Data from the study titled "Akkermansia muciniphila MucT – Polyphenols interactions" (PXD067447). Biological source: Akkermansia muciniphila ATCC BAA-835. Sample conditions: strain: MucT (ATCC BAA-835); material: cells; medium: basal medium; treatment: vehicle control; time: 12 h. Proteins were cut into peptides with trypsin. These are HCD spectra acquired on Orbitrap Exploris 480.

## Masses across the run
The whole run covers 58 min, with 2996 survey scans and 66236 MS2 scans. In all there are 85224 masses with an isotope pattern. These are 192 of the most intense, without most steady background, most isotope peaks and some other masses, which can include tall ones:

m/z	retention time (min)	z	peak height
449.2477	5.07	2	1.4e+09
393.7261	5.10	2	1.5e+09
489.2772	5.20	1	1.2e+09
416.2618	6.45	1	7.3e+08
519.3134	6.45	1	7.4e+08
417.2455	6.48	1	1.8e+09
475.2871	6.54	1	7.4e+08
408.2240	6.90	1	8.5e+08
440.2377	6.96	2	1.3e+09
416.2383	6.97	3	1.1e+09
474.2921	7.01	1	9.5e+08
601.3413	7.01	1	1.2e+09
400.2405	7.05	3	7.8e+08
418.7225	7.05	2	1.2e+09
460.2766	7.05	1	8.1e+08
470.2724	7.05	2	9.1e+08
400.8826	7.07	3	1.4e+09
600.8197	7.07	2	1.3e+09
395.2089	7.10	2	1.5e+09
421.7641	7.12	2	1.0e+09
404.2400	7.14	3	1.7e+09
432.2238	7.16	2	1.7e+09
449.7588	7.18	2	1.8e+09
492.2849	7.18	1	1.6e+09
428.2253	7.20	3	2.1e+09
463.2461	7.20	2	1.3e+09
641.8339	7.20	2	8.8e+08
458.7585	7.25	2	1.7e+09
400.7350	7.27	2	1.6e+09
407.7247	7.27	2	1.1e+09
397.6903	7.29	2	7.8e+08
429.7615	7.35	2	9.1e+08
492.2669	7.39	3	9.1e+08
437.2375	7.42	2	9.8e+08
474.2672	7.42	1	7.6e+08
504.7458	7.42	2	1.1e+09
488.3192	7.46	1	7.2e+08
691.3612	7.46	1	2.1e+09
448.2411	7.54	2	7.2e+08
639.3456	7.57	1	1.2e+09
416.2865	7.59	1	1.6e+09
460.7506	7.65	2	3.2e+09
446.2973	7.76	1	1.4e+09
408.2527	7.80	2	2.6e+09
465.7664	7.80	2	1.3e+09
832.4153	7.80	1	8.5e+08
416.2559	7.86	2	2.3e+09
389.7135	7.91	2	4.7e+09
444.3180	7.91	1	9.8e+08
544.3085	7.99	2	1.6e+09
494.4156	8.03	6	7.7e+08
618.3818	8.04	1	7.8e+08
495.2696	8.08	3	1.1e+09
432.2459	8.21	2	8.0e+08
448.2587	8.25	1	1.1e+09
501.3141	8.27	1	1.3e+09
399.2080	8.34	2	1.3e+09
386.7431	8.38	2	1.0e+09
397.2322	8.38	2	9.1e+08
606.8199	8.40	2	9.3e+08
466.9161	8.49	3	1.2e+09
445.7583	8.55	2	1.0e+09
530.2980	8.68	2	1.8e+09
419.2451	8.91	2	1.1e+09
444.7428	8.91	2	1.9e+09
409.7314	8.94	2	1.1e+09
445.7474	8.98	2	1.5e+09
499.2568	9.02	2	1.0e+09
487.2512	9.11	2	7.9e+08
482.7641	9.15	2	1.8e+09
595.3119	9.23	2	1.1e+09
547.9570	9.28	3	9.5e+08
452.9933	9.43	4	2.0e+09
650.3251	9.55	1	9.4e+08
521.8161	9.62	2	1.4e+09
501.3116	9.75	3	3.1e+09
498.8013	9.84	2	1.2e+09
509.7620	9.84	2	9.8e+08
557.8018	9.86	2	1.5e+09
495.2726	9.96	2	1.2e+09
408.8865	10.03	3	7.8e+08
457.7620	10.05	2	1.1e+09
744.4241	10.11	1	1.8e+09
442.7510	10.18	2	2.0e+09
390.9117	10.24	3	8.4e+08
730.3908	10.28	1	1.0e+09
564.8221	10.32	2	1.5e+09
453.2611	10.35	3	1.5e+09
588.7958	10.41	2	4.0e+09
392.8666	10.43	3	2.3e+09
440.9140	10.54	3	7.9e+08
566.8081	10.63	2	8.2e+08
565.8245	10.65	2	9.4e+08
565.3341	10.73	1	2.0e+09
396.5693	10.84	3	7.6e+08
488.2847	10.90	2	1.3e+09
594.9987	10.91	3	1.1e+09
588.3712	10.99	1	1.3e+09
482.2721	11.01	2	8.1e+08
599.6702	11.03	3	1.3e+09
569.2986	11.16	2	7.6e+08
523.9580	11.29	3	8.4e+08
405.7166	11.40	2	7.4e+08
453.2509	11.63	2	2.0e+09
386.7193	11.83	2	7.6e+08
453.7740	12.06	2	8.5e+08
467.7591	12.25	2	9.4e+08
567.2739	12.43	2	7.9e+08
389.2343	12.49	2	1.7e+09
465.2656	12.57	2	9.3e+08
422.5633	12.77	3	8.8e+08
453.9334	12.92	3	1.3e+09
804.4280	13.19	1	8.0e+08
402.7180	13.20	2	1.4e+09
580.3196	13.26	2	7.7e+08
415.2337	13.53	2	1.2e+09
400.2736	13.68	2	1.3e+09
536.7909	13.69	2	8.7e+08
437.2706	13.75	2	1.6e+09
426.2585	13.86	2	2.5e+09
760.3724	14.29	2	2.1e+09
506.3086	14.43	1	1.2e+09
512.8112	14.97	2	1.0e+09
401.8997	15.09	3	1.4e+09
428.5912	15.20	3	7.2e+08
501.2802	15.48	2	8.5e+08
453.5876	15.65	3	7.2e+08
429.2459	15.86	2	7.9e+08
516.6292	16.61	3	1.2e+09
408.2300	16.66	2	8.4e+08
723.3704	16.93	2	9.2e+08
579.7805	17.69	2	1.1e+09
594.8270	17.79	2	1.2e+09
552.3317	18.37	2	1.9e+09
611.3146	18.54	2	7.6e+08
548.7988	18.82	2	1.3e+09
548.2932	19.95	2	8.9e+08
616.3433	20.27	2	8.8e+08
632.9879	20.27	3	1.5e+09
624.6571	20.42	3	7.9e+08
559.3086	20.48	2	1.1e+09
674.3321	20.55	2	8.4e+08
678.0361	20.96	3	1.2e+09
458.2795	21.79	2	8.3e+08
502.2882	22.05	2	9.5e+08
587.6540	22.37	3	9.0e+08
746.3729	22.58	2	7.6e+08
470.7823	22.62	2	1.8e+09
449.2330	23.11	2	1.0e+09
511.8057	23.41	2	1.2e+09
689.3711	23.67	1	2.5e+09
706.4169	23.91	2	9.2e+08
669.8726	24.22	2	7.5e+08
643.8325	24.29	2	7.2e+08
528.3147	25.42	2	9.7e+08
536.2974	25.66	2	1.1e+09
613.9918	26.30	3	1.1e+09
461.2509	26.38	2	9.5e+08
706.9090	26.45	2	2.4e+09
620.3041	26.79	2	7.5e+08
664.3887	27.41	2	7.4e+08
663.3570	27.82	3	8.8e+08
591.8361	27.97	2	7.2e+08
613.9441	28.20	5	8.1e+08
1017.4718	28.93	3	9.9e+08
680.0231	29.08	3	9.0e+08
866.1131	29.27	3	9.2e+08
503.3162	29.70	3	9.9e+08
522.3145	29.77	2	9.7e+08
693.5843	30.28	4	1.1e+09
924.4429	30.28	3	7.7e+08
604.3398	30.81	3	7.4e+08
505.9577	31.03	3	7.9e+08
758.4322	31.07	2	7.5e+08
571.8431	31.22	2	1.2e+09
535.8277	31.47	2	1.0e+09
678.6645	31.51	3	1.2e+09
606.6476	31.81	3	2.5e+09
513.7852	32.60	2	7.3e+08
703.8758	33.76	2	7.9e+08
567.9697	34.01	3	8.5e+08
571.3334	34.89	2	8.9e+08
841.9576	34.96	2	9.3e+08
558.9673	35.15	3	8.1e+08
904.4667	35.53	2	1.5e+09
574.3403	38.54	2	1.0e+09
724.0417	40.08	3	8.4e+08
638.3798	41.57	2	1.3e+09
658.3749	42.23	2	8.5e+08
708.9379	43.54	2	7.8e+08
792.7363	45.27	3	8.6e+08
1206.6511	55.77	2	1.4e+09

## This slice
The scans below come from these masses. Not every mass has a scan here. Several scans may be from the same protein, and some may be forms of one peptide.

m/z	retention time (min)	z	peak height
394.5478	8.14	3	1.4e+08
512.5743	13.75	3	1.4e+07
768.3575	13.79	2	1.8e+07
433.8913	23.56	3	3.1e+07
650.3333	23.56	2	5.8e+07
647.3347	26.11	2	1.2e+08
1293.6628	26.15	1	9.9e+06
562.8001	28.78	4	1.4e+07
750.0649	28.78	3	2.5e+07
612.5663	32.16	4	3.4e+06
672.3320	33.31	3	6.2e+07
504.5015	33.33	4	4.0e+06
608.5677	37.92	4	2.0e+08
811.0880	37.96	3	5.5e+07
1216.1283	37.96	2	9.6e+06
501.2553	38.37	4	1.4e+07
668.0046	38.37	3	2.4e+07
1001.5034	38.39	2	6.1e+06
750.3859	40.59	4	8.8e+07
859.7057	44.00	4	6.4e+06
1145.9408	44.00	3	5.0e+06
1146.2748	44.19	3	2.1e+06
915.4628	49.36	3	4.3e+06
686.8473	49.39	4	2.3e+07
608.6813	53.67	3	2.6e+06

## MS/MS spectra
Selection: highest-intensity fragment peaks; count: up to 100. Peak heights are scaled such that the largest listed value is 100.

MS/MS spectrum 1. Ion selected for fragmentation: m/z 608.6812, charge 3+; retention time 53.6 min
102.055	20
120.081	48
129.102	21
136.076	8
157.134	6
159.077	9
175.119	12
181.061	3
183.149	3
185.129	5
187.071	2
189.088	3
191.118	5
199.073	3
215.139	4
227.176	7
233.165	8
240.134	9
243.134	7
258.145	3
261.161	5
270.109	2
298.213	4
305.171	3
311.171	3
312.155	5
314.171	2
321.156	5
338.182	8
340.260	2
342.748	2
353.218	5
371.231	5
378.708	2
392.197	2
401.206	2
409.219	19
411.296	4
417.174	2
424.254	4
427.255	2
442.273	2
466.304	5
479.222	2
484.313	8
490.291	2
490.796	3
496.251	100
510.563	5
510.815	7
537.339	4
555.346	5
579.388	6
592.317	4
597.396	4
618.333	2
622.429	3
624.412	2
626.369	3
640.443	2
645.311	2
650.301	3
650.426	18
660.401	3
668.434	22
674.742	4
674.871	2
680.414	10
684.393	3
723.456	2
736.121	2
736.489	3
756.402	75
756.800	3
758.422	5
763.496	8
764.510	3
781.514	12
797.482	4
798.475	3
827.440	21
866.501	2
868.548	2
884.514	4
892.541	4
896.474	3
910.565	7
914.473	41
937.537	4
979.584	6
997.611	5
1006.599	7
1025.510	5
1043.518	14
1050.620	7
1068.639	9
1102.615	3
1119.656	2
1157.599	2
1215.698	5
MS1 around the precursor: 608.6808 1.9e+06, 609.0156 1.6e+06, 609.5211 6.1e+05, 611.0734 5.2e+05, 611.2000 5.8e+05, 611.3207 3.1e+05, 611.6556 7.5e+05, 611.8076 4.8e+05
Best candidate: EKILLALESAFLSAYR (prob. 99%)
Protein: Transcription termination/antitermination protein NusA (nusA, B2UQQ4)
Fragment assignments: 102.055: a1; 120.081: immonium F; 136.076: immonium Y; 157.134: LA-CO internal; 159.077: SA internal; 175.119: y1; 185.129: LA internal; 215.139: LE-CO internal; 227.176: IL internal; 233.165: FL-CO internal; 240.134: b2-H2O; 243.134: LE internal; 258.145: b2; 261.161: FL internal; 298.213: LLA internal; 305.171: y5++; 314.171: ALE internal; 321.156: y2-NH3; 338.182: y2; 340.260: ILL internal; 353.218: b3-H2O; 371.231: b3; 378.708: y6++; 392.197: y3-NH3; 401.206: ALES internal; 409.219: y3; 411.296: ILLA internal; 427.255: LALE internal; 466.304: b4-H2O; 479.222: y4-NH3; 484.313: b4; 490.291: b9-H2O++; 496.251: y4; 579.388: b5-H2O; 597.396: b5; 640.443: a6; 650.426: b6-H2O; 668.434: b6; 756.402: y6; 781.514: b7; 827.440: y7; 892.541: b8-H2O; 910.565: b8; 914.473: y8; 979.584: b9-H2O; 1025.510: y9-H2O; 1043.518: y9; 1050.620: b10-H2O; 1068.639: b10; 1215.698: b11

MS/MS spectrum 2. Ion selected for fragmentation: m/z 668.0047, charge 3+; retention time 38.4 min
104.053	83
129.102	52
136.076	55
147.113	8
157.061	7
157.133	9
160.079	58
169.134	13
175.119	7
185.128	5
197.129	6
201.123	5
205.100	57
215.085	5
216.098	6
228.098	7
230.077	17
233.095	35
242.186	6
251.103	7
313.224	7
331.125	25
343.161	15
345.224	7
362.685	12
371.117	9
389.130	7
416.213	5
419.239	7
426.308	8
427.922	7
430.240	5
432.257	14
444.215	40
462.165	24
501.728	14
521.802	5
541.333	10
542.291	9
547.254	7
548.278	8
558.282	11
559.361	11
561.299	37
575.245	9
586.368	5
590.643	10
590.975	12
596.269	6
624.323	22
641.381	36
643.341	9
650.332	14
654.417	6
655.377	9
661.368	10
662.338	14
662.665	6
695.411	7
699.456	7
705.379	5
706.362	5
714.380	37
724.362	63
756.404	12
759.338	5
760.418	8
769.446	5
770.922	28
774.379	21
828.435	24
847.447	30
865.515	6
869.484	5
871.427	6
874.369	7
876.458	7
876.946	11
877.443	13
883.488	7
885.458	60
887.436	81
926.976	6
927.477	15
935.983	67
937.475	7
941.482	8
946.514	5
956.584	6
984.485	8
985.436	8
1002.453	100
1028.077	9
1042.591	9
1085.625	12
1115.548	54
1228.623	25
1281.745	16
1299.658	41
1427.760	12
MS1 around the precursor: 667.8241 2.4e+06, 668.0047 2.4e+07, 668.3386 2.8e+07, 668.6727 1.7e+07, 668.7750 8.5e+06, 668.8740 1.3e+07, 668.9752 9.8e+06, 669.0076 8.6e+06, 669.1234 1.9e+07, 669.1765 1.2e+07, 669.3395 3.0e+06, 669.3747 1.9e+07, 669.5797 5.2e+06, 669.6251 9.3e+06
Best candidate: MTNDIKALIDYYEREK (prob. 99%)
Protein: Transcription termination/antitermination protein NusA (nusA, B2UQQ4)
Fragment assignments: 104.053: immonium M; 129.102: y1-H2O; 136.076: immonium Y; 147.113: y1; 157.133: AL-CO internal; 185.128: AL internal; 205.100: a2; 215.085: b2-H2O; 216.098: TN internal; 230.077: ND internal; 233.095: b2; 242.186: IK internal; 313.224: IKA internal; 331.125: TND internal; 362.685: y5++; 426.308: IKAL internal; 432.257: y3; 444.215: y6++; 462.165: b4; 501.728: y7++; 547.254: a5; 561.299: y4; 575.245: b5; 590.643: y14+++; 590.975: y14+++ iso1; 624.323: y15+++; 650.332: y10++; 705.379: y11-H2O++; 714.380: y11++; 724.362: y5; 770.922: y12++; 774.379: b7; 828.435: y13++; 876.458: y14-H2O++; 876.946: y14-NH3++; 877.443: y14-NH3++ iso1; 885.458: y14++; 926.976: y15-H2O++; 935.983: y15++; 1002.453: y7; 1228.623: y9; 1299.658: y10; 1427.760: y11
Likely interfering peptide: SSAPFKPLYESALPVEEKLNIIAR, charge 4, m/z 668.87; its peaks: 175.119: y1; 343.161: b4; 586.368: y5; 699.456: y6; 956.584: y8; 1085.625: y9; 1281.745: y11

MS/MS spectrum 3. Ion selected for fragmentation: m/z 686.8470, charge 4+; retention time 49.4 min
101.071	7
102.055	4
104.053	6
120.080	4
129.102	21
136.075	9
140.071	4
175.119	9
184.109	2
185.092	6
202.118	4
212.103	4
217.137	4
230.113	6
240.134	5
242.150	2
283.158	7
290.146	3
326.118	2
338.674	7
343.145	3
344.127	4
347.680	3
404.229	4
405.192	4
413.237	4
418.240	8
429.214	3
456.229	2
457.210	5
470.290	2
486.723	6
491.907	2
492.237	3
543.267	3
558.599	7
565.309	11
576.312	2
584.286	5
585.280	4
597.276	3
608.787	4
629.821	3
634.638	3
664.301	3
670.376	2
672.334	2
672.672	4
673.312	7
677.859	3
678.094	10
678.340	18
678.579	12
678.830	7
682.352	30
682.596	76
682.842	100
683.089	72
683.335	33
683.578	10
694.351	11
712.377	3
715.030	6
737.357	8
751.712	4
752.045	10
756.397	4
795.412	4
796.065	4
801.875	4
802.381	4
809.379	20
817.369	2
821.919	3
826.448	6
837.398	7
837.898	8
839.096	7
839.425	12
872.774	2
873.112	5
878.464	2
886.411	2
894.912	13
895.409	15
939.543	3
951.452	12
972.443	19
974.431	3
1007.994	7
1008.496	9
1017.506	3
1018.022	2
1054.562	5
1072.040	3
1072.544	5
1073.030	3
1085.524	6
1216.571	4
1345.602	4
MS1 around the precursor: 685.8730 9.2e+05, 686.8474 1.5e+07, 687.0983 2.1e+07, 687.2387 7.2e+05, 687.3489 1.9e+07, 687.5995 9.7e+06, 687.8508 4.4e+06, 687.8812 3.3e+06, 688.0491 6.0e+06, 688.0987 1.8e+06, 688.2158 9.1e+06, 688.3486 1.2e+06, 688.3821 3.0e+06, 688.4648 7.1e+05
Best candidate: QTMLQKLLDAEKEMLYDEFKDR (prob. 99%)
Protein: Transcription termination/antitermination protein NusA (nusA, B2UQQ4)
Fragment assignments: 101.071: a1; 102.055: immonium E; 104.053: immonium M; 120.080: immonium F; 136.075: immonium Y; 175.119: y1; 202.118: a2; 212.103: b2-H2O; 230.113: b2; 242.150: LQ internal; 283.158: y4++; 290.146: y2; 338.674: y5-H2O++; 343.145: b3-H2O; 344.127: b3-NH3; 347.680: y5++; 405.192: y6++; 413.237: b7-H2O++; 418.240: y3; 456.229: b4-H2O; 457.210: b4-NH3; 486.723: y7++; 491.907: y11+++; 492.237: y11+++ iso1; 543.267: y8++; 558.599: y13+++; 565.309: y4; 584.286: b5-H2O; 608.787: y9++; 634.638: y15+++; 664.301: y10-H2O++; 672.334: y16+++; 672.672: y16+++ iso1; 673.312: y10++; 682.596: p-NH3++++; 682.842: p-NH3++++ iso1; 683.089: p-NH3++++ iso2; 683.335: p-NH3++++ iso3; 694.351: y5; 712.377: b6-H2O; 715.030: y17+++; 737.357: y11++; 756.397: b13-NH3++; 795.412: y19+++; 801.875: y12++; 802.381: y12++ iso1; 809.379: y6; 821.919: b14-NH3++; 826.448: b7-NH3; 837.398: y13++; 837.898: y13++ iso1; 839.096: y20+++; 839.425: y20+++ iso1; 872.774: y21+++; 873.112: y21+++ iso1; 894.912: y14++; 895.409: y14++ iso1; 951.452: y15++; 972.443: y7; 1007.994: y16++; 1008.496: y16++ iso1; 1017.506: b17-NH3++; 1054.562: b9-NH3; 1072.040: y17++; 1072.544: y17++ iso1; 1085.524: y8; 1216.571: y9; 1345.602: y10

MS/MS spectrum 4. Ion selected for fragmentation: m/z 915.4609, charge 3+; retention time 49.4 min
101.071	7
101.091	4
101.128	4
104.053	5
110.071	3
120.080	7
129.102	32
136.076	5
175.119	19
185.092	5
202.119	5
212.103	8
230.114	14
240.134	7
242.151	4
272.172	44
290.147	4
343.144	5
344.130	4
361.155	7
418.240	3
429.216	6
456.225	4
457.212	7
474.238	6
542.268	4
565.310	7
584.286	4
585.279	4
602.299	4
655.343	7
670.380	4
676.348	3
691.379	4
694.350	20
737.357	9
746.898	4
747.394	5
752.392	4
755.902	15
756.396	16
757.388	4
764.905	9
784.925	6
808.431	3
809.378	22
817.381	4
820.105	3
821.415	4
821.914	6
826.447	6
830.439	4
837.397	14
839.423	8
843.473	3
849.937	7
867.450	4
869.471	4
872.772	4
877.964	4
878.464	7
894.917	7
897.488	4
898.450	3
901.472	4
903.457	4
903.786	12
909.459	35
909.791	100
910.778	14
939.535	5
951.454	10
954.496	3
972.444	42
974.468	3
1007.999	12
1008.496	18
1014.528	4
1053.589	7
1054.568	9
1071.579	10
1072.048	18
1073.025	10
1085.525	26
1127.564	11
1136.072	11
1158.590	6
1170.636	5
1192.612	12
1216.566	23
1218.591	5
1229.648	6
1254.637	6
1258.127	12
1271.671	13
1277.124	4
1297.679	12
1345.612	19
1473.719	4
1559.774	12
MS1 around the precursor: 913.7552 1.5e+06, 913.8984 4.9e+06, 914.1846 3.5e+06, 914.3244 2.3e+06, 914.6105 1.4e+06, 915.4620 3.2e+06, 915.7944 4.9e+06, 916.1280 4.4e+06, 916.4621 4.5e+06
Same neutral mass as scan 3, at another charge and at about the same time. Recurring here: scan 3's y10, y11++, y13++, y14++, y15++, y16++, y17++ and y21+++.
Best candidate: QTMLQKLLDAEKEMLYDEFKDR (prob. 99%)
Protein: Transcription termination/antitermination protein NusA (nusA, B2UQQ4)
Fragment assignments: 101.071: a1; 104.053: immonium M; 120.080: immonium F; 136.076: immonium Y; 175.119: y1; 202.119: a2; 212.103: b2-H2O; 230.114: b2; 242.151: LQ internal; 290.147: y2; 343.144: b3-H2O; 344.130: b3-NH3; 361.155: b3; 418.240: y3; 456.225: b4-H2O; 457.212: b4-NH3; 474.238: b4; 565.310: y4; 584.286: b5-H2O; 602.299: b5; 676.348: y5-H2O; 691.379: b12-H2O++; 694.350: y5; 737.357: y11++; 755.902: b13-H2O++; 756.396: b13-NH3++; 764.905: b13++; 809.378: y6; 821.415: b14-H2O++; 821.914: b14-NH3++; 826.447: b7-NH3; 837.397: y13++; 843.473: b7; 872.772: y21+++; 877.964: b15-H2O++; 878.464: b15-NH3++; 894.917: y14++; 909.459: p-H2O+++; 909.791: p-NH3+++; 939.535: b8-NH3; 951.454: y15++; 972.444: y7; 1007.999: y16++; 1008.496: y16++ iso1; 1053.589: b9-H2O; 1054.568: b9-NH3; 1071.579: b9; 1072.048: y17++; 1085.525: y8; 1127.564: y18-NH3++; 1136.072: y18++; 1192.612: y19++; 1216.566: y9; 1254.637: b11-NH3; 1258.127: y20++; 1271.671: b11; 1277.124: b21-NH3++; 1345.612: y10; 1473.719: y11

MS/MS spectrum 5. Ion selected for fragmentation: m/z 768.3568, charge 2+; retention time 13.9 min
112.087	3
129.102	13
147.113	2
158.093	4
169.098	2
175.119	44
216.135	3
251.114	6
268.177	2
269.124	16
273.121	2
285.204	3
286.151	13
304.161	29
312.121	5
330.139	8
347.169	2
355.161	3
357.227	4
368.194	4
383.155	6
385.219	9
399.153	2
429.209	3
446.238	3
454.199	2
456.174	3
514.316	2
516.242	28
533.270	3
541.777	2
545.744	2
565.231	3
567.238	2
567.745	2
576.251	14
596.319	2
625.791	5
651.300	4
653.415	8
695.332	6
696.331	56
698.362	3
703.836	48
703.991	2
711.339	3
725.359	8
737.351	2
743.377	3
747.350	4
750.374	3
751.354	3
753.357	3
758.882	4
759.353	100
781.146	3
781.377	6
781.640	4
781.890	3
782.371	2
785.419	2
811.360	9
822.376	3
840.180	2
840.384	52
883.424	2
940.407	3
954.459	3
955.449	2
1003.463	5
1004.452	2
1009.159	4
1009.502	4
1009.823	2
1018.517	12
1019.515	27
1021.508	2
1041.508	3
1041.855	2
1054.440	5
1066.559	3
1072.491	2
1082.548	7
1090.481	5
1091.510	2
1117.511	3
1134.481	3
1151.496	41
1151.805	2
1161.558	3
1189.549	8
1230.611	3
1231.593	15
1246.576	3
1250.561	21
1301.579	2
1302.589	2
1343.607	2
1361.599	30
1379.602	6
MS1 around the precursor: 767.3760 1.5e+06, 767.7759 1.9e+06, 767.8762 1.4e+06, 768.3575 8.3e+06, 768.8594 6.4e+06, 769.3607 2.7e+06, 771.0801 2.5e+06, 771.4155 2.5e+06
Best candidate: ERVPNEDYSVGDR (prob. 99%)
Protein: Transcription termination/antitermination protein NusA (nusA, B2UQQ4)
Fragment assignments: 112.087: immonium R-NH3; 158.093: y1-NH3; 175.119: y1; 269.124: b2-NH3; 273.121: y2-NH3; 286.151: b2; 330.139: y3-NH3; 347.169: y3; 357.227: a3; 368.194: b3-NH3; 385.219: b3; 429.209: y4-NH3; 446.238: y4; 456.174: PNED internal; 516.242: y5-NH3; 533.270: y5; 545.744: b9++; 567.745: y10-NH3++; 576.251: y10++; 596.319: b5; 625.791: y11++; 695.332: y12-NH3++; 696.331: y6; 703.836: y12++; 725.359: b6; 759.353: p-H2O++; 811.360: y7; 822.376: b7-H2O; 840.384: b7; 940.407: y8; 1054.440: y9; 1090.481: b9; 1134.481: y10-NH3; 1151.496: y10; 1161.558: a10; 1189.549: b10; 1246.576: b11; 1250.561: y11; 1361.599: b12

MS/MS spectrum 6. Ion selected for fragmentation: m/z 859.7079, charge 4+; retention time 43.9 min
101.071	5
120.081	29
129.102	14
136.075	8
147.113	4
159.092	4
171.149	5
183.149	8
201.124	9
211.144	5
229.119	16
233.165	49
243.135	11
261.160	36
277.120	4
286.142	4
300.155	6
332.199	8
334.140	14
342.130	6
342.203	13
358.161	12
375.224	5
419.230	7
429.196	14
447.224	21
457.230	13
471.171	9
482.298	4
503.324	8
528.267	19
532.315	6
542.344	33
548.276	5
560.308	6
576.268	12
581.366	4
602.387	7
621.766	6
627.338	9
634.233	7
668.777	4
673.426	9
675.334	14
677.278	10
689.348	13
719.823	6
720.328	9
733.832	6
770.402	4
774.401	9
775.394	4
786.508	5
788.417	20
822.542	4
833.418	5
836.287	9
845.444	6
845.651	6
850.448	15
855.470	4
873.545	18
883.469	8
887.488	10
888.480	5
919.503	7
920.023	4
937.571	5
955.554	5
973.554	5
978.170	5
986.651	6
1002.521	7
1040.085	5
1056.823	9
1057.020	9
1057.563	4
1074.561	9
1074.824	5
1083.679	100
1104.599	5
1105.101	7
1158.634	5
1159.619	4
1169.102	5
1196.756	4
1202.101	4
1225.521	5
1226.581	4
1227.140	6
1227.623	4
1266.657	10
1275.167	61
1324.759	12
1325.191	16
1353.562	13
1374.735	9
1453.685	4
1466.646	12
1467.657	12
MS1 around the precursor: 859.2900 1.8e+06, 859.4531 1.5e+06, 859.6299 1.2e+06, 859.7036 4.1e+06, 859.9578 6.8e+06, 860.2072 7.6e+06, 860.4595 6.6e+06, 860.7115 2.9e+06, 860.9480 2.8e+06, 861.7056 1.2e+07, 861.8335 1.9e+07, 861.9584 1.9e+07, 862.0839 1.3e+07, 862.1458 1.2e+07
Best candidate: IFADLEVVPDEEYSDKFNQIPLSLAVKLDK (prob. 99%)
Protein: Transcription termination/antitermination protein NusA (nusA, B2UQQ4)
Fragment assignments: 101.071: immonium Q; 120.081: immonium F; 129.102: y1-H2O; 136.075: immonium Y; 147.113: y1; 183.149: IP-CO internal; 201.124: LS internal; 211.144: IP internal; 229.119: DL internal; 233.165: a2; 243.135: LE internal; 261.160: b2; 300.155: ADL internal; 332.199: b3; 334.140: FAD internal; 342.130: PDE internal; 342.203: LEV internal; 358.161: DLE internal; 375.224: y3; 419.230: a4; 429.196: ADLE internal; 447.224: b4; 457.230: DLEV internal; 471.171: PDEE internal; 482.298: PLSLA internal; 503.324: y4; 532.315: a5; 542.344: y10++; 560.308: b5; 581.366: PLSLAV internal; 602.387: y5; 634.233: PDEEY internal; 673.426: y6; 689.348: b6; 770.402: b7-H2O; 786.508: y7; 788.417: b7; 850.448: y22+++; 873.545: y8; 883.469: y23+++; 887.488: b8; 1040.085: y18++; 1083.679: y10; 1104.599: y19++; 1105.101: y19++ iso1; 1169.102: y20++; 1196.756: y11; 1266.657: y22-NH3++; 1275.167: y22++

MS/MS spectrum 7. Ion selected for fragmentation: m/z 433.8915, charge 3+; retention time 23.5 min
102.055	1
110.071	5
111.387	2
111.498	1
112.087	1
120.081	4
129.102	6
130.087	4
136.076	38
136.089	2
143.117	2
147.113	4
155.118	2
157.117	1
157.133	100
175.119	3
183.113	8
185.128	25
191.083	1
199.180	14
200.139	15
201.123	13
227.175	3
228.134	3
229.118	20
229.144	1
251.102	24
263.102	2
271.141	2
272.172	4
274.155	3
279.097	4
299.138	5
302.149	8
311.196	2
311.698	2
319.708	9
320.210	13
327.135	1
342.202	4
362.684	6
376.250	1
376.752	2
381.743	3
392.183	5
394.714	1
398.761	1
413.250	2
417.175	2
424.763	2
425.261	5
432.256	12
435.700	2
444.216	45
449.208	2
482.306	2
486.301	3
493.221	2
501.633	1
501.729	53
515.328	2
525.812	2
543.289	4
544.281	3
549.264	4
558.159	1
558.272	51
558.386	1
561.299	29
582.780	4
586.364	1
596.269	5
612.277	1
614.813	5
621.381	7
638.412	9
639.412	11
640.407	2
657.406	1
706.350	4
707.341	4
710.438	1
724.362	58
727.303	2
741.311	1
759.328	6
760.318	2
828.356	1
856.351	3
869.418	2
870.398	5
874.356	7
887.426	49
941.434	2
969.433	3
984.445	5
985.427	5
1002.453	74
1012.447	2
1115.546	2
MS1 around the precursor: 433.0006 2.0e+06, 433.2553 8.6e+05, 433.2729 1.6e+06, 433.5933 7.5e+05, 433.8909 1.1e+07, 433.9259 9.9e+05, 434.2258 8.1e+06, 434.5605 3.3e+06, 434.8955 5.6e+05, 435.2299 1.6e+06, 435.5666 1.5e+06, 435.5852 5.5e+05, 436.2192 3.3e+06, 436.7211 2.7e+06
Relative to scan 2, the neutral mass is about 702.34 Da lighter. Shared peaks include scan 2's y1, y3, y4, y5, y5++, y6++, y7 and y7++.
Best candidate: ALIDYYEREK (prob. 99%)
Protein: Transcription termination/antitermination protein NusA (nusA, B2UQQ4)
Fragment assignments: 102.055: immonium E; 112.087: immonium R-NH3; 129.102: y1-H2O; 130.087: y1-NH3; 136.076: immonium Y; 147.113: y1; 157.133: a2; 185.128: b2; 199.180: LI-CO internal; 201.123: ID-CO internal; 227.175: LI internal; 229.118: ID internal; 251.102: DY-CO internal; 279.097: DY internal; 299.138: YY-CO internal; 327.135: YY internal; 342.202: LID internal; 362.684: y5++; 392.183: IDY internal; 432.256: y3; 435.700: y6-NH3++; 444.216: y6++; 493.221: y7-NH3++; 501.729: y7++; 543.289: y4-H2O; 549.264: y8-H2O++; 558.272: y8++; 561.299: y4; 612.277: YYER internal; 614.813: y9++; 706.350: y5-H2O; 707.341: y5-NH3; 724.362: y5; 869.418: y6-H2O; 870.398: y6-NH3; 887.426: y6; 984.445: y7-H2O; 985.427: y7-NH3; 1002.453: y7; 1115.546: y8

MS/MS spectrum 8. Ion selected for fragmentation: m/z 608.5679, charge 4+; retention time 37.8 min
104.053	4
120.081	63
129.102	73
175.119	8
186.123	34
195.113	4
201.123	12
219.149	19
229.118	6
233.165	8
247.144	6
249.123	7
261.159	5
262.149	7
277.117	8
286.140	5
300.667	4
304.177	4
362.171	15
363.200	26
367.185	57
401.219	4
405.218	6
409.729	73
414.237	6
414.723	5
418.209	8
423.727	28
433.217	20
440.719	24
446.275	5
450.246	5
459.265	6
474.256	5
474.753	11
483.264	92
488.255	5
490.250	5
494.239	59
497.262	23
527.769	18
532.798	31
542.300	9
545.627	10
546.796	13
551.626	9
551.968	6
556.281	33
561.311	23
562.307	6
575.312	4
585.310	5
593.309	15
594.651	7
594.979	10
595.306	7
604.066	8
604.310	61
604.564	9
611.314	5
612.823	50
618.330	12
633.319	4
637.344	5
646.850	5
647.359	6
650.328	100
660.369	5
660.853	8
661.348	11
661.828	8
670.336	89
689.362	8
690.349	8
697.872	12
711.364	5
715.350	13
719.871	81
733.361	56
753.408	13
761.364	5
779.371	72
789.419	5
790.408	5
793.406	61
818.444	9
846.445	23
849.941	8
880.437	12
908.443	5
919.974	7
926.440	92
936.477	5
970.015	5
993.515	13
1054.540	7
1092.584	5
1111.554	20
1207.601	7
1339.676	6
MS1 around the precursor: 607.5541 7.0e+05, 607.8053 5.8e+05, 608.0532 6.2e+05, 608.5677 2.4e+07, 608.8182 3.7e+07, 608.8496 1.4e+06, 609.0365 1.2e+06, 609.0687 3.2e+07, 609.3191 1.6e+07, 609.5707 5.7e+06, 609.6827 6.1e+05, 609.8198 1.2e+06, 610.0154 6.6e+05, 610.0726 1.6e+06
Best candidate: RFEKGDIFVDLGKFEGVMTSR (prob. 99%)
Protein: Transcription termination/antitermination protein NusA (nusA, B2UQQ4)
Fragment assignments: 104.053: immonium M; 120.081: immonium F; 175.119: y1; 186.123: KG internal; 201.123: DI-CO internal; 219.149: FV-CO internal; 229.118: DI internal; 233.165: IF-CO internal; 247.144: FV internal; 249.123: FE-CO internal; 261.159: IF internal; 262.149: y2; 277.117: FE internal; 286.140: GDI internal; 300.667: b5-H2O++; 304.177: b2; 362.171: FVD internal; 363.200: y3; 367.185: b6++; 414.237: KGDI internal; 414.723: b7-H2O++; 423.727: b7++; 433.217: b3; 446.275: LGKF internal; 488.255: b8-H2O++; 494.239: y4; 497.262: b8++; 527.769: y9++; 546.796: b9++; 551.626: b14+++; 556.281: y10++; 561.311: b4; 593.309: y5; 594.651: b15+++; 595.306: b10-H2O++; 604.066: p-H2O++++; 604.310: b10++; 612.823: y11++; 618.330: b5; 650.328: y6; 660.853: b11++; 661.348: b11++ iso1; 661.828: y12-NH3++; 670.336: y12++; 689.362: b12++; 690.349: b18+++; 711.364: y13-NH3++; 715.350: b6-H2O; 719.871: y13++; 733.361: b6; 753.408: b13++; 761.364: y7-H2O; 779.371: y7; 793.406: y14++; 846.445: b7; 849.941: y15++; 919.974: b16++; 926.440: y8; 993.515: b8; 1054.540: y9; 1092.584: b9; 1111.554: y10; 1207.601: b10; 1339.676: y12

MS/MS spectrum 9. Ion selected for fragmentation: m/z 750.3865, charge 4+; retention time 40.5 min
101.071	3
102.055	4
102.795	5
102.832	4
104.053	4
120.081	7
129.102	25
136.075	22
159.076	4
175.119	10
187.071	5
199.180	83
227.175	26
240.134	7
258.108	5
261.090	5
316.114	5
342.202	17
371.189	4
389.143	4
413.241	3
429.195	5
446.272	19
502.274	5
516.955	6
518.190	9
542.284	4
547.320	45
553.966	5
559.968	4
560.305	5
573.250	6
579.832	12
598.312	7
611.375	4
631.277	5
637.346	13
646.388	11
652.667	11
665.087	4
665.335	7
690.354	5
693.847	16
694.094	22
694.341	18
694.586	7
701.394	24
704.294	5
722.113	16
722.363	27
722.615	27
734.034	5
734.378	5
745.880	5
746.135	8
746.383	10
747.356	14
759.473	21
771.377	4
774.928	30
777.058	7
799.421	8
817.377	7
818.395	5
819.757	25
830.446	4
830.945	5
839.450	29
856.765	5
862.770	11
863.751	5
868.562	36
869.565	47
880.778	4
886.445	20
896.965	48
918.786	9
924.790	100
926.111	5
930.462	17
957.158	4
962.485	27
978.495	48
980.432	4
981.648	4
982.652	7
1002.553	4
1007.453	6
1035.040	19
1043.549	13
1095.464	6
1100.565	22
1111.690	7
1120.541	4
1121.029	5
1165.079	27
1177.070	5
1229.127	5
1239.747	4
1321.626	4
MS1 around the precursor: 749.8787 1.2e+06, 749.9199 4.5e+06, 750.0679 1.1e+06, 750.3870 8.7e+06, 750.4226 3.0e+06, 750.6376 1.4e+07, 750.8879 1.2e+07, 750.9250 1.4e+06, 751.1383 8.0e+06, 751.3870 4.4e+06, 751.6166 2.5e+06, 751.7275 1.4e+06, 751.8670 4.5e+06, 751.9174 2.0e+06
Best candidate: LLDAEKEMLYDEFKDRAGDLVTGTIR (prob. 99%)
Protein: Transcription termination/antitermination protein NusA (nusA, B2UQQ4)
Fragment assignments: 102.055: immonium E; 104.053: immonium M; 120.081: immonium F; 136.075: immonium Y; 159.076: TG internal; 175.119: y1; 187.071: DA internal; 199.180: a2; 227.175: b2; 261.090: EM internal; 316.114: DAE internal; 342.202: b3; 413.241: b4; 429.195: LDAE internal; 446.272: y4; 516.955: y14+++; 542.284: b5; 547.320: y5; 559.968: y15+++; 560.305: y15+++ iso1; 579.832: y11++; 598.312: y16+++; 637.346: y12++; 646.388: y6; 652.667: y17+++; 665.087: y23++++; 665.335: y23++++ iso1; 690.354: y18+++; 693.847: y24++++; 694.094: y24++++ iso1; 694.341: y24++++ iso2; 694.586: y24++++ iso3; 701.394: y13++; 722.113: y25++++; 722.363: y25++++ iso1; 722.615: y25++++ iso2; 734.034: y19+++; 745.880: p-H2O++++; 746.135: p-NH3++++; 746.383: p-NH3++++ iso1; 747.356: b19+++; 759.473: y7; 774.928: y14++; 777.058: y20+++; 799.421: b7; 819.757: y21+++; 830.446: y15-H2O++; 830.945: y15-NH3++; 839.450: y15++; 862.770: y22+++; 886.445: y23+++; 896.965: y16++; 924.790: y24+++; 930.462: b8; 962.485: y25+++; 978.495: y17++; 1002.553: y10; 1035.040: y18++; 1043.549: b9; 1100.565: y19++; 1120.541: b19++; 1165.079: y20++; 1177.070: b20++; 1229.127: y21++; 1321.626: b11

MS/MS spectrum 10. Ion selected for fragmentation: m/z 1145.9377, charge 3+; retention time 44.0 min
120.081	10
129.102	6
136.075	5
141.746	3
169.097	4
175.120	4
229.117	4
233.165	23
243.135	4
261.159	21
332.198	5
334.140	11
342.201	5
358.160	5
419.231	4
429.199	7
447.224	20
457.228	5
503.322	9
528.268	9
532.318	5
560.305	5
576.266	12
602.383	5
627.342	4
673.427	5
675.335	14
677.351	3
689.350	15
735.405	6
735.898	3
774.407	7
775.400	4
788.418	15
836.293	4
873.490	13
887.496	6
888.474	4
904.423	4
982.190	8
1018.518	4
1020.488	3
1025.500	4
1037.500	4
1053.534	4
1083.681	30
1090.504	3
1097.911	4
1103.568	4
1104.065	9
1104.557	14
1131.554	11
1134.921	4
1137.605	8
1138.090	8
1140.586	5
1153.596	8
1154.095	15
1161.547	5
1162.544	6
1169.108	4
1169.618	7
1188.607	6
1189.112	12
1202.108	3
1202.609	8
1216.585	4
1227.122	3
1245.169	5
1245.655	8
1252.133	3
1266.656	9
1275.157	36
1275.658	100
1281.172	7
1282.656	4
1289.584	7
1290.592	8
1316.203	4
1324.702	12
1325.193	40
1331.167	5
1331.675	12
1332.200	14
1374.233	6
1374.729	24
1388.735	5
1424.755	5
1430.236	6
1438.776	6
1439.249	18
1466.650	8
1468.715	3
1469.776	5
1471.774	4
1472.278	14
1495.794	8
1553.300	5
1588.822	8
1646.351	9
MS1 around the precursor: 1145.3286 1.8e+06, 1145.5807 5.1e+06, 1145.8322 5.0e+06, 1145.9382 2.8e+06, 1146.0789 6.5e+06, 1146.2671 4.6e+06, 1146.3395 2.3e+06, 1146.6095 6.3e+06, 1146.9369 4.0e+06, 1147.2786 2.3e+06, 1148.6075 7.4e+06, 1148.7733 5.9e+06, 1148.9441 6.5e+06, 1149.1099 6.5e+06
The same neutral mass as scan 6, at another charge and at about the same time. Recurring here: scan 6's b7, b8, y4, y5, y6, y10, y20++ and y22++.
Best candidate: IFADLEVVPDEEYSDKFNQIPLSLAVKLDK (prob. 90%)
Protein: Transcription termination/antitermination protein NusA (nusA, B2UQQ4)
Fragment assignments: 120.081: immonium F; 129.102: y1-H2O; 136.075: immonium Y; 233.165: a2; 261.159: b2; 332.198: b3; 334.140: FAD internal; 342.201: LEV internal; 358.160: DLE internal; 419.231: a4; 429.199: ADLE internal; 447.224: b4; 457.228: DLEV internal; 503.322: y4; 532.318: a5; 560.305: b5; 602.383: y5; 673.427: y6; 689.350: b6; 788.418: b7; 887.496: b8; 1083.681: y10; 1169.108: y20++; 1169.618: y20++ iso1; 1216.585: b21-H2O++; 1266.656: y22-NH3++; 1275.157: y22++; 1275.658: y22++ iso1; 1316.203: y23-NH3++; 1324.702: y23++; 1374.233: y24++; 1430.236: y25-NH3++; 1438.776: y25++

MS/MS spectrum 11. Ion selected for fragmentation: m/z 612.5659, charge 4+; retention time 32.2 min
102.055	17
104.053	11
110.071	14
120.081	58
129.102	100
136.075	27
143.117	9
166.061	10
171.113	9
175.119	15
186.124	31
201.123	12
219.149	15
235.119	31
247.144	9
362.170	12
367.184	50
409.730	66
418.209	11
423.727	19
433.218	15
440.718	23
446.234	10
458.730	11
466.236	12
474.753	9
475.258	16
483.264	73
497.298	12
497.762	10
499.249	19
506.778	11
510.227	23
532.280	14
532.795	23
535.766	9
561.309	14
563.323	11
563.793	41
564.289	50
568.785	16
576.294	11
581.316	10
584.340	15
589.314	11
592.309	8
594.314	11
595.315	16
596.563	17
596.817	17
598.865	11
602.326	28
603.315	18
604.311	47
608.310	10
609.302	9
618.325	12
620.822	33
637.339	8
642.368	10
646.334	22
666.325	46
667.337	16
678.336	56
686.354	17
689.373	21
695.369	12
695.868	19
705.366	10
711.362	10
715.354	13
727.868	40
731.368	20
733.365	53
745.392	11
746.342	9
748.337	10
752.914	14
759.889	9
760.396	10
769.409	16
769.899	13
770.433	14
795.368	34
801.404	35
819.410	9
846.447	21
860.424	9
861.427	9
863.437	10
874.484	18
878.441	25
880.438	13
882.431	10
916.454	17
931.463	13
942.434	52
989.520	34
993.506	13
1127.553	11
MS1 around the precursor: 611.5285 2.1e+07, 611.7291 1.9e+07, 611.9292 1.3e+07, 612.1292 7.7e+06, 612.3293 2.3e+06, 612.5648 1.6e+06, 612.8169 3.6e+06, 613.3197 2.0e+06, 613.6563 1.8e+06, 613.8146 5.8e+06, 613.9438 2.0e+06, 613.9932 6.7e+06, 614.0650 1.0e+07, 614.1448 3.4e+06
Relative to scan 8, the neutral mass is about 15.99 Da heavier. Recurring here: that scan's b4, b6, b6++, b7, b7++, b8, b10++ and y1. Moved by the same mass: scan 8's y4 to 510.227, y5 to 609.302, y6 to 666.325, y7 to 795.368, y8 to 942.434.
Best candidate: RFEKGDIFVDLGKFEGVM(ox)TSR (prob. 99%)
Protein: Transcription termination/antitermination protein NusA (nusA, B2UQQ4)
Fragment assignments: 102.055: immonium E; 104.053: immonium M; 120.081: immonium F; 175.119: y1; 362.170: FVD internal; 367.184: b6++; 423.727: b7++; 433.218: b3; 446.234: y4-CH4SO; 475.258: DIFV internal; 510.227: y4; 535.766: y9++; 561.309: b4; 596.563: p-CH4SO++++; 596.817: p-CH4SO++++ iso1; 602.326: y6-CH4SO; 604.311: b10++; 608.310: p-NH3++++; 609.302: y5; 620.822: y11++; 646.334: y12-CH4SO++; 666.325: y6; 678.336: y12++; 695.868: y13-CH4SO++; 705.366: a6; 715.354: y19+++; 727.868: y13++; 731.368: y7-CH4SO; 733.365: b6; 769.409: y14-CH4SO++; 795.368: y7; 801.404: y14++; 846.447: b7; 878.441: y8-CH4SO; 942.434: y8; 993.506: b8; 1127.553: y10

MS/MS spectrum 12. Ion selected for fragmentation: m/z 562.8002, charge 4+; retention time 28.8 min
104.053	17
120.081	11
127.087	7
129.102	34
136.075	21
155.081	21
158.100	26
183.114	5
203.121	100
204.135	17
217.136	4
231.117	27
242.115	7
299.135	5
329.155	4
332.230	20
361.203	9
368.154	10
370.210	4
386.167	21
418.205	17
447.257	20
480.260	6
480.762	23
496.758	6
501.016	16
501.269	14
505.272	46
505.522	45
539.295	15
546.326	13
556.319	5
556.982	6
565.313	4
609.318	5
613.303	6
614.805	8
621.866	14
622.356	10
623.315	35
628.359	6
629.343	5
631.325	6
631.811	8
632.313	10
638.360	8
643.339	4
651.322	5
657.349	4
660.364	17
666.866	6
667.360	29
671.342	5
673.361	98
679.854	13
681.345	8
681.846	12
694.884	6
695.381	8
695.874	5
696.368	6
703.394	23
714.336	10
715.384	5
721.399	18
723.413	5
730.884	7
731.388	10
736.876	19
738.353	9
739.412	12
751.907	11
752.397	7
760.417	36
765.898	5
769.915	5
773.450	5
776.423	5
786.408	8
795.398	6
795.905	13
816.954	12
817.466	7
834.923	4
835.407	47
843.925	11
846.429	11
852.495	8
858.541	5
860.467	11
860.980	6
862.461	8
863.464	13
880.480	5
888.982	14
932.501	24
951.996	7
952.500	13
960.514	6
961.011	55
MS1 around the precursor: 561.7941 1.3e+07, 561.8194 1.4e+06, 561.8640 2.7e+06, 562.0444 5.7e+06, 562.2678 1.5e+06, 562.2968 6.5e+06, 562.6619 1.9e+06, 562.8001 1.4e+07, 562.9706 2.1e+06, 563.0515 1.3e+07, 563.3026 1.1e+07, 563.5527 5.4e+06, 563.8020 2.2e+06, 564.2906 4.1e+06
Best candidate: MVPGSGSINYLRAEINVDKGK (prob. 99%)
Protein: Transcription termination/antitermination protein NusA (nusA, B2UQQ4)
Fragment assignments: 104.053: immonium M; 127.087: PG-CO internal; 129.102: y1-H2O; 136.075: immonium Y; 155.081: PG internal; 203.121: a2; 204.135: y2; 231.117: b2; 242.115: PGS internal; 299.135: PGSG internal; 332.230: y3; 386.167: PGSGS internal; 447.257: y4; 505.272: y19++++; 505.522: y19++++ iso1; 546.326: y5; 556.319: y10-H2O++; 565.313: y10++; 621.866: y11++; 643.339: y6-NH3; 660.364: y6; 673.361: y19+++; 694.884: y12-NH3++; 695.381: y12-NH3++ iso1; 703.394: y12++; 751.907: y13-NH3++; 760.417: y13++; 773.450: y7; 786.408: b15-NH3++; 816.954: y14++; 860.467: y15++; 880.480: y16-NH3++; 888.982: y16++; 932.501: y17++; 951.996: y18-H2O++; 952.500: y18-NH3++; 961.011: y18++

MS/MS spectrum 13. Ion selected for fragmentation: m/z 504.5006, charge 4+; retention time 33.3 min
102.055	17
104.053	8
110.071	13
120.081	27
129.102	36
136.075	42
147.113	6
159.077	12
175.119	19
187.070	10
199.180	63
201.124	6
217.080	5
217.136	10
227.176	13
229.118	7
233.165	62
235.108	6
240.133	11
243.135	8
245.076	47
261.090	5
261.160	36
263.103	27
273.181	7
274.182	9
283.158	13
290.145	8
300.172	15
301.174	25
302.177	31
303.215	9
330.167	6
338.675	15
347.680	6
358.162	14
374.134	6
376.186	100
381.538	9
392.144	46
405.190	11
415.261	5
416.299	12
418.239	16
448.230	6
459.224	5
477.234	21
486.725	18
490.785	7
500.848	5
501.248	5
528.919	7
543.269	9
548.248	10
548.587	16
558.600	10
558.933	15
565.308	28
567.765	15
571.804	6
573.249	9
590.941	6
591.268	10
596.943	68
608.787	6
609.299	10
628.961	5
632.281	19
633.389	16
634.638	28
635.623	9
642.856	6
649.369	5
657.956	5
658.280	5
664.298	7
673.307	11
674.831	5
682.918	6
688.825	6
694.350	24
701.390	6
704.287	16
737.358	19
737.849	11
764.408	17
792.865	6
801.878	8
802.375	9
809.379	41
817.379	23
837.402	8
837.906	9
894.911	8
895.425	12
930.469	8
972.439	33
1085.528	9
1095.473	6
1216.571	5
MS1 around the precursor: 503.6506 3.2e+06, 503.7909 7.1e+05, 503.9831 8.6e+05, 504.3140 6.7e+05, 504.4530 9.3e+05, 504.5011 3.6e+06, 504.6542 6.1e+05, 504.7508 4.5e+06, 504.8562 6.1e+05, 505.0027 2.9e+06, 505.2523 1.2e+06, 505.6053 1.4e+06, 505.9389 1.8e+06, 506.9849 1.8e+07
Against scan 3, the neutral mass is about 729.39 Da lighter. Shared peaks include scan 3's y9++, y10++, y11++, y12++, y13++, y13+++, y14++ and y15+++.
Best candidate: LLDAEKEMLYDEFKDR (prob. 99%)
Protein: Transcription termination/antitermination protein NusA (nusA, B2UQQ4)
Fragment assignments: 102.055: immonium E; 104.053: immonium M; 120.081: immonium F; 136.075: immonium Y; 175.119: y1; 199.180: a2; 227.176: b2; 283.158: y4++; 290.145: y2; 338.675: y5-H2O++; 347.680: y5++; 374.134: DEF-H2O internal; 392.144: DEF internal; 405.190: y6++; 418.239: y3; 486.725: y7++; 543.269: y8++; 558.600: y13+++; 558.933: y13+++ iso1; 565.308: y4; 596.943: y14+++; 608.787: y9++; 634.638: y15+++; 664.298: y10-H2O++; 673.307: y10++; 694.350: y5; 737.358: y11++; 792.865: y12-H2O++; 801.878: y12++; 802.375: y12++ iso1; 809.379: y6; 837.402: y13++; 837.906: y13++ iso1; 894.911: y14++; 930.469: b8; 972.439: y7; 1085.528: y8; 1216.571: y9

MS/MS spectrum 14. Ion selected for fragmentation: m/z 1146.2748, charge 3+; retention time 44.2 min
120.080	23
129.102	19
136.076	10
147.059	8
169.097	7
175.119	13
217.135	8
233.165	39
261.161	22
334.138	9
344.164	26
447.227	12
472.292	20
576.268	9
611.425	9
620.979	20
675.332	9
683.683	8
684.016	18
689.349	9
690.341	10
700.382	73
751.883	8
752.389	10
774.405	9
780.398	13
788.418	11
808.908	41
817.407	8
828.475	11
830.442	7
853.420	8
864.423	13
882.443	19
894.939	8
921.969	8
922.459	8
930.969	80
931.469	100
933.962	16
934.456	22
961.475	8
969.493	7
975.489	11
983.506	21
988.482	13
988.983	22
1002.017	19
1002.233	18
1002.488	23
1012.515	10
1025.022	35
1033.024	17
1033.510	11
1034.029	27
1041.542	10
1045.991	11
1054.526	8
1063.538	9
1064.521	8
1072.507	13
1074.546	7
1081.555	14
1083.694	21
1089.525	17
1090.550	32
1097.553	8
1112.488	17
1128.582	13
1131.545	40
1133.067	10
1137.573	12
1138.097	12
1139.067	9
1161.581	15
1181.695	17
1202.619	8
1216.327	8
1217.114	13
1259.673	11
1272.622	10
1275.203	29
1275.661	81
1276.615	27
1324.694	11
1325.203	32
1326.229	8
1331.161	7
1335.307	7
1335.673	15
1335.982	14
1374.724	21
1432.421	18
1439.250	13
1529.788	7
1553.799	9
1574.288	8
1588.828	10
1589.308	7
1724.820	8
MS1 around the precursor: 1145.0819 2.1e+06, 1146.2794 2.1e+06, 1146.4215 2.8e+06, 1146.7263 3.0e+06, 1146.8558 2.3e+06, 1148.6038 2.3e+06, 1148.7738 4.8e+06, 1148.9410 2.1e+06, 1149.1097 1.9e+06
Best candidate: IFADLEVVPDEEYSDKFN(deam)QIPLSLAVKLDK (prob. 35%); else IFADLEVVPDEEYSDKFNQ(deam)IPLSLAVKLDK (prob. 15%)
Localization is not certain.
Protein: Transcription termination/antitermination protein NusA (nusA, B2UQQ4), if the peptide is right
Fragment assignments (top candidate): 120.080: immonium F; 129.102: y1-H2O; 136.076: immonium Y; 233.165: a2; 261.161: b2; 447.227: b4; 689.349: b6; 788.418: b7; 1081.555: b10-H2O; 1083.694: y10; 1275.661: y22++; 1325.203: y23++; 1374.724: y24++; 1439.250: y25++; 1588.828: y28++

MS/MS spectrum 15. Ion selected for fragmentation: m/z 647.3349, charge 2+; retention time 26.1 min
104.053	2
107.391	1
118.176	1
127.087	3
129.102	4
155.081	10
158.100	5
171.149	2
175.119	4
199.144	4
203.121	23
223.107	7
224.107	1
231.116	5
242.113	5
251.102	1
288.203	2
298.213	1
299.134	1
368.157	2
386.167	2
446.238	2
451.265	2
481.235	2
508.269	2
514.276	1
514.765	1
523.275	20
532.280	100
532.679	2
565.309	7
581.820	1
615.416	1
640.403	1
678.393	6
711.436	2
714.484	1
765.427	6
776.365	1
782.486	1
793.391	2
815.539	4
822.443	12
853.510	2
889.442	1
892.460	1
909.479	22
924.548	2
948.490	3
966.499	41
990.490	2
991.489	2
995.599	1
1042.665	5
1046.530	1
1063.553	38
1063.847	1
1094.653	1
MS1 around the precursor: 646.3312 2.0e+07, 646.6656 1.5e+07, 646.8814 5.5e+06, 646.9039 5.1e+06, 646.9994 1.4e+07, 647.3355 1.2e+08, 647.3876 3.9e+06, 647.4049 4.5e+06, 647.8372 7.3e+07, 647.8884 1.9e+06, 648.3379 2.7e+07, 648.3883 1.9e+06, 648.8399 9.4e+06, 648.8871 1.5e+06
Best candidate: MVPGSGSINYLR (prob. 99%)
Protein: Transcription termination/antitermination protein NusA (nusA, B2UQQ4)
Fragment assignments: 104.053: immonium M; 127.087: PG-CO internal; 155.081: PG internal; 175.119: y1; 203.121: a2; 231.116: b2; 242.113: PGS internal; 288.203: y2; 299.134: PGSG internal; 386.167: PGSGS internal; 446.238: y8-H2O++; 451.265: y3; 523.275: y10-H2O++; 532.280: y10++; 565.309: y4; 581.820: y11++; 678.393: y5; 765.427: y6; 822.443: y7; 892.460: y8-NH3; 909.479: y8; 948.490: y9-H2O; 966.499: y9; 1046.530: y10-NH3; 1063.553: y10
Likely interfering peptide: VVVAAAAAPVSLPK, charge 2, m/z 646.90; its peaks: 199.144: b2; 298.213: b3; 640.403: y6; 711.436: y7; 853.510: y9; 924.548: y10; 1094.653: y12

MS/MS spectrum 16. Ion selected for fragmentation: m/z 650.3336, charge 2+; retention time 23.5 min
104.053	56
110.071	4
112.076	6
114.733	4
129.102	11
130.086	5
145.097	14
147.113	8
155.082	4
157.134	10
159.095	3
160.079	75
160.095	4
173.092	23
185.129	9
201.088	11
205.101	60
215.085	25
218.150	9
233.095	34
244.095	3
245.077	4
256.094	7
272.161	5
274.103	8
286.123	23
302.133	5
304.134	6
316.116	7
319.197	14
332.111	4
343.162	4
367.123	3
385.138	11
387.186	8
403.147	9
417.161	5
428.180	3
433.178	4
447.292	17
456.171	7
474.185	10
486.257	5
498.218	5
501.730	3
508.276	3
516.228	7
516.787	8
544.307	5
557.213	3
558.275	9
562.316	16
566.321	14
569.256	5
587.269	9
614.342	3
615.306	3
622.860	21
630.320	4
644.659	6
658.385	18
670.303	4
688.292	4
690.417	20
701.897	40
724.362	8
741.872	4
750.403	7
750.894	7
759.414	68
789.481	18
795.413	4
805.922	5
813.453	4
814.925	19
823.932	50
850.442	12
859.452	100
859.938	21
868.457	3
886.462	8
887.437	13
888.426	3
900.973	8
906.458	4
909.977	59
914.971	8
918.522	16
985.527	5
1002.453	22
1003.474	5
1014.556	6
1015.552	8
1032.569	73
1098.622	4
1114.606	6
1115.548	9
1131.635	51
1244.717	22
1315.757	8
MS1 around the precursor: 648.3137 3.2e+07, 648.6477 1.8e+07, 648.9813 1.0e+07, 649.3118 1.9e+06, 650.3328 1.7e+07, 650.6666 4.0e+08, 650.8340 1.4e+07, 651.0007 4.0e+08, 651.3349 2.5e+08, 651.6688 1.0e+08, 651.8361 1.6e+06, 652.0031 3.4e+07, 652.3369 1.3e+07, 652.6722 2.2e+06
The same neutral mass as scan 7, at another charge and at about the same time. The peaks in common include that scan's b2, y1, y5, y7, y7++, y8 and y8++.
Best candidate: ALIDYYEREK (prob. 90%)
Protein: Transcription termination/antitermination protein NusA (nusA, B2UQQ4)
Fragment assignments: 129.102: y1-H2O; 130.086: y1-NH3; 147.113: y1; 157.134: a2; 185.129: b2; 501.730: y7++; 558.275: y8++; 724.362: y5; 1002.453: y7; 1115.548: y8
Likely interfering peptide: MTAEDSALVNEVKDKTAK, charge 3, m/z 650.67; its peaks: 218.150: y2; 233.095: b2; 304.134: b3; 319.197: y3; 433.178: b4; 447.292: y4; 562.316: y5; 690.417: y6; 789.481: y7; 918.522: y8; 1032.569: y9; 1131.635: y10; 1244.717: y11; 1315.757: y12

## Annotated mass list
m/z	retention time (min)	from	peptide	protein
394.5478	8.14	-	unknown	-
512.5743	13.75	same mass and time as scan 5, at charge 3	ERVPNEDYSVGDR	nusA
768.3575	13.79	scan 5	ERVPNEDYSVGDR	nusA
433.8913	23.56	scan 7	ALIDYYEREK	nusA
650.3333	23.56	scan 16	ALIDYYEREK	nusA
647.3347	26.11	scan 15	MVPGSGSINYLR	nusA
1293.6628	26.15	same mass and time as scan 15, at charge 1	MVPGSGSINYLR	nusA
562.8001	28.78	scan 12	MVPGSGSINYLRAEINVDKGK	nusA
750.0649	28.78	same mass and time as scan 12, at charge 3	MVPGSGSINYLRAEINVDKGK	nusA
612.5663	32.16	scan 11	RFEKGDIFVDLGKFEGVM(ox)TSR	nusA
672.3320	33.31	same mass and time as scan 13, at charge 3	LLDAEKEMLYDEFKDR	nusA
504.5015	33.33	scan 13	LLDAEKEMLYDEFKDR	nusA
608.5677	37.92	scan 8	RFEKGDIFVDLGKFEGVMTSR	nusA
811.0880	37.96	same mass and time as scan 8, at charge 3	RFEKGDIFVDLGKFEGVMTSR	nusA
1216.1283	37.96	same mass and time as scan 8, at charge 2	RFEKGDIFVDLGKFEGVMTSR	nusA
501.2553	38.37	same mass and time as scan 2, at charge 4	MTNDIKALIDYYEREK	nusA
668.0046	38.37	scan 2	MTNDIKALIDYYEREK	nusA
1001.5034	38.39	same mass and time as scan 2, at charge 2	MTNDIKALIDYYEREK	nusA
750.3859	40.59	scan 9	LLDAEKEMLYDEFKDRAGDLVTGTIR	nusA
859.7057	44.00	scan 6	IFADLEVVPDEEYSDKFNQIPLSLAVKLDK	nusA
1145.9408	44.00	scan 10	IFADLEVVPDEEYSDKFNQIPLSLAVKLDK	nusA
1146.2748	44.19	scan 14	IFADLEVVPDEEYSDKFN(deam)QIPLSLAVKLDK (only a guess)	nusA, if the peptide is right
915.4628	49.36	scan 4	QTMLQKLLDAEKEMLYDEFKDR	nusA
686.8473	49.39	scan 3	QTMLQKLLDAEKEMLYDEFKDR	nusA
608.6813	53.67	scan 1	EKILLALESAFLSAYR	nusA

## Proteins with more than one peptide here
- Scans 1, 2, 3, 4, 5, 6, 7, 8, 9, 10, 11, 12, 13, 15 and 16: 11 peptides of Transcription termination/antitermination protein NusA (nusA, B2UQQ4). These scans cover residues 1-16, 21-36, 38-58, 61-90 and 117-182 of its 431 residues. Scan 14 may belong here too.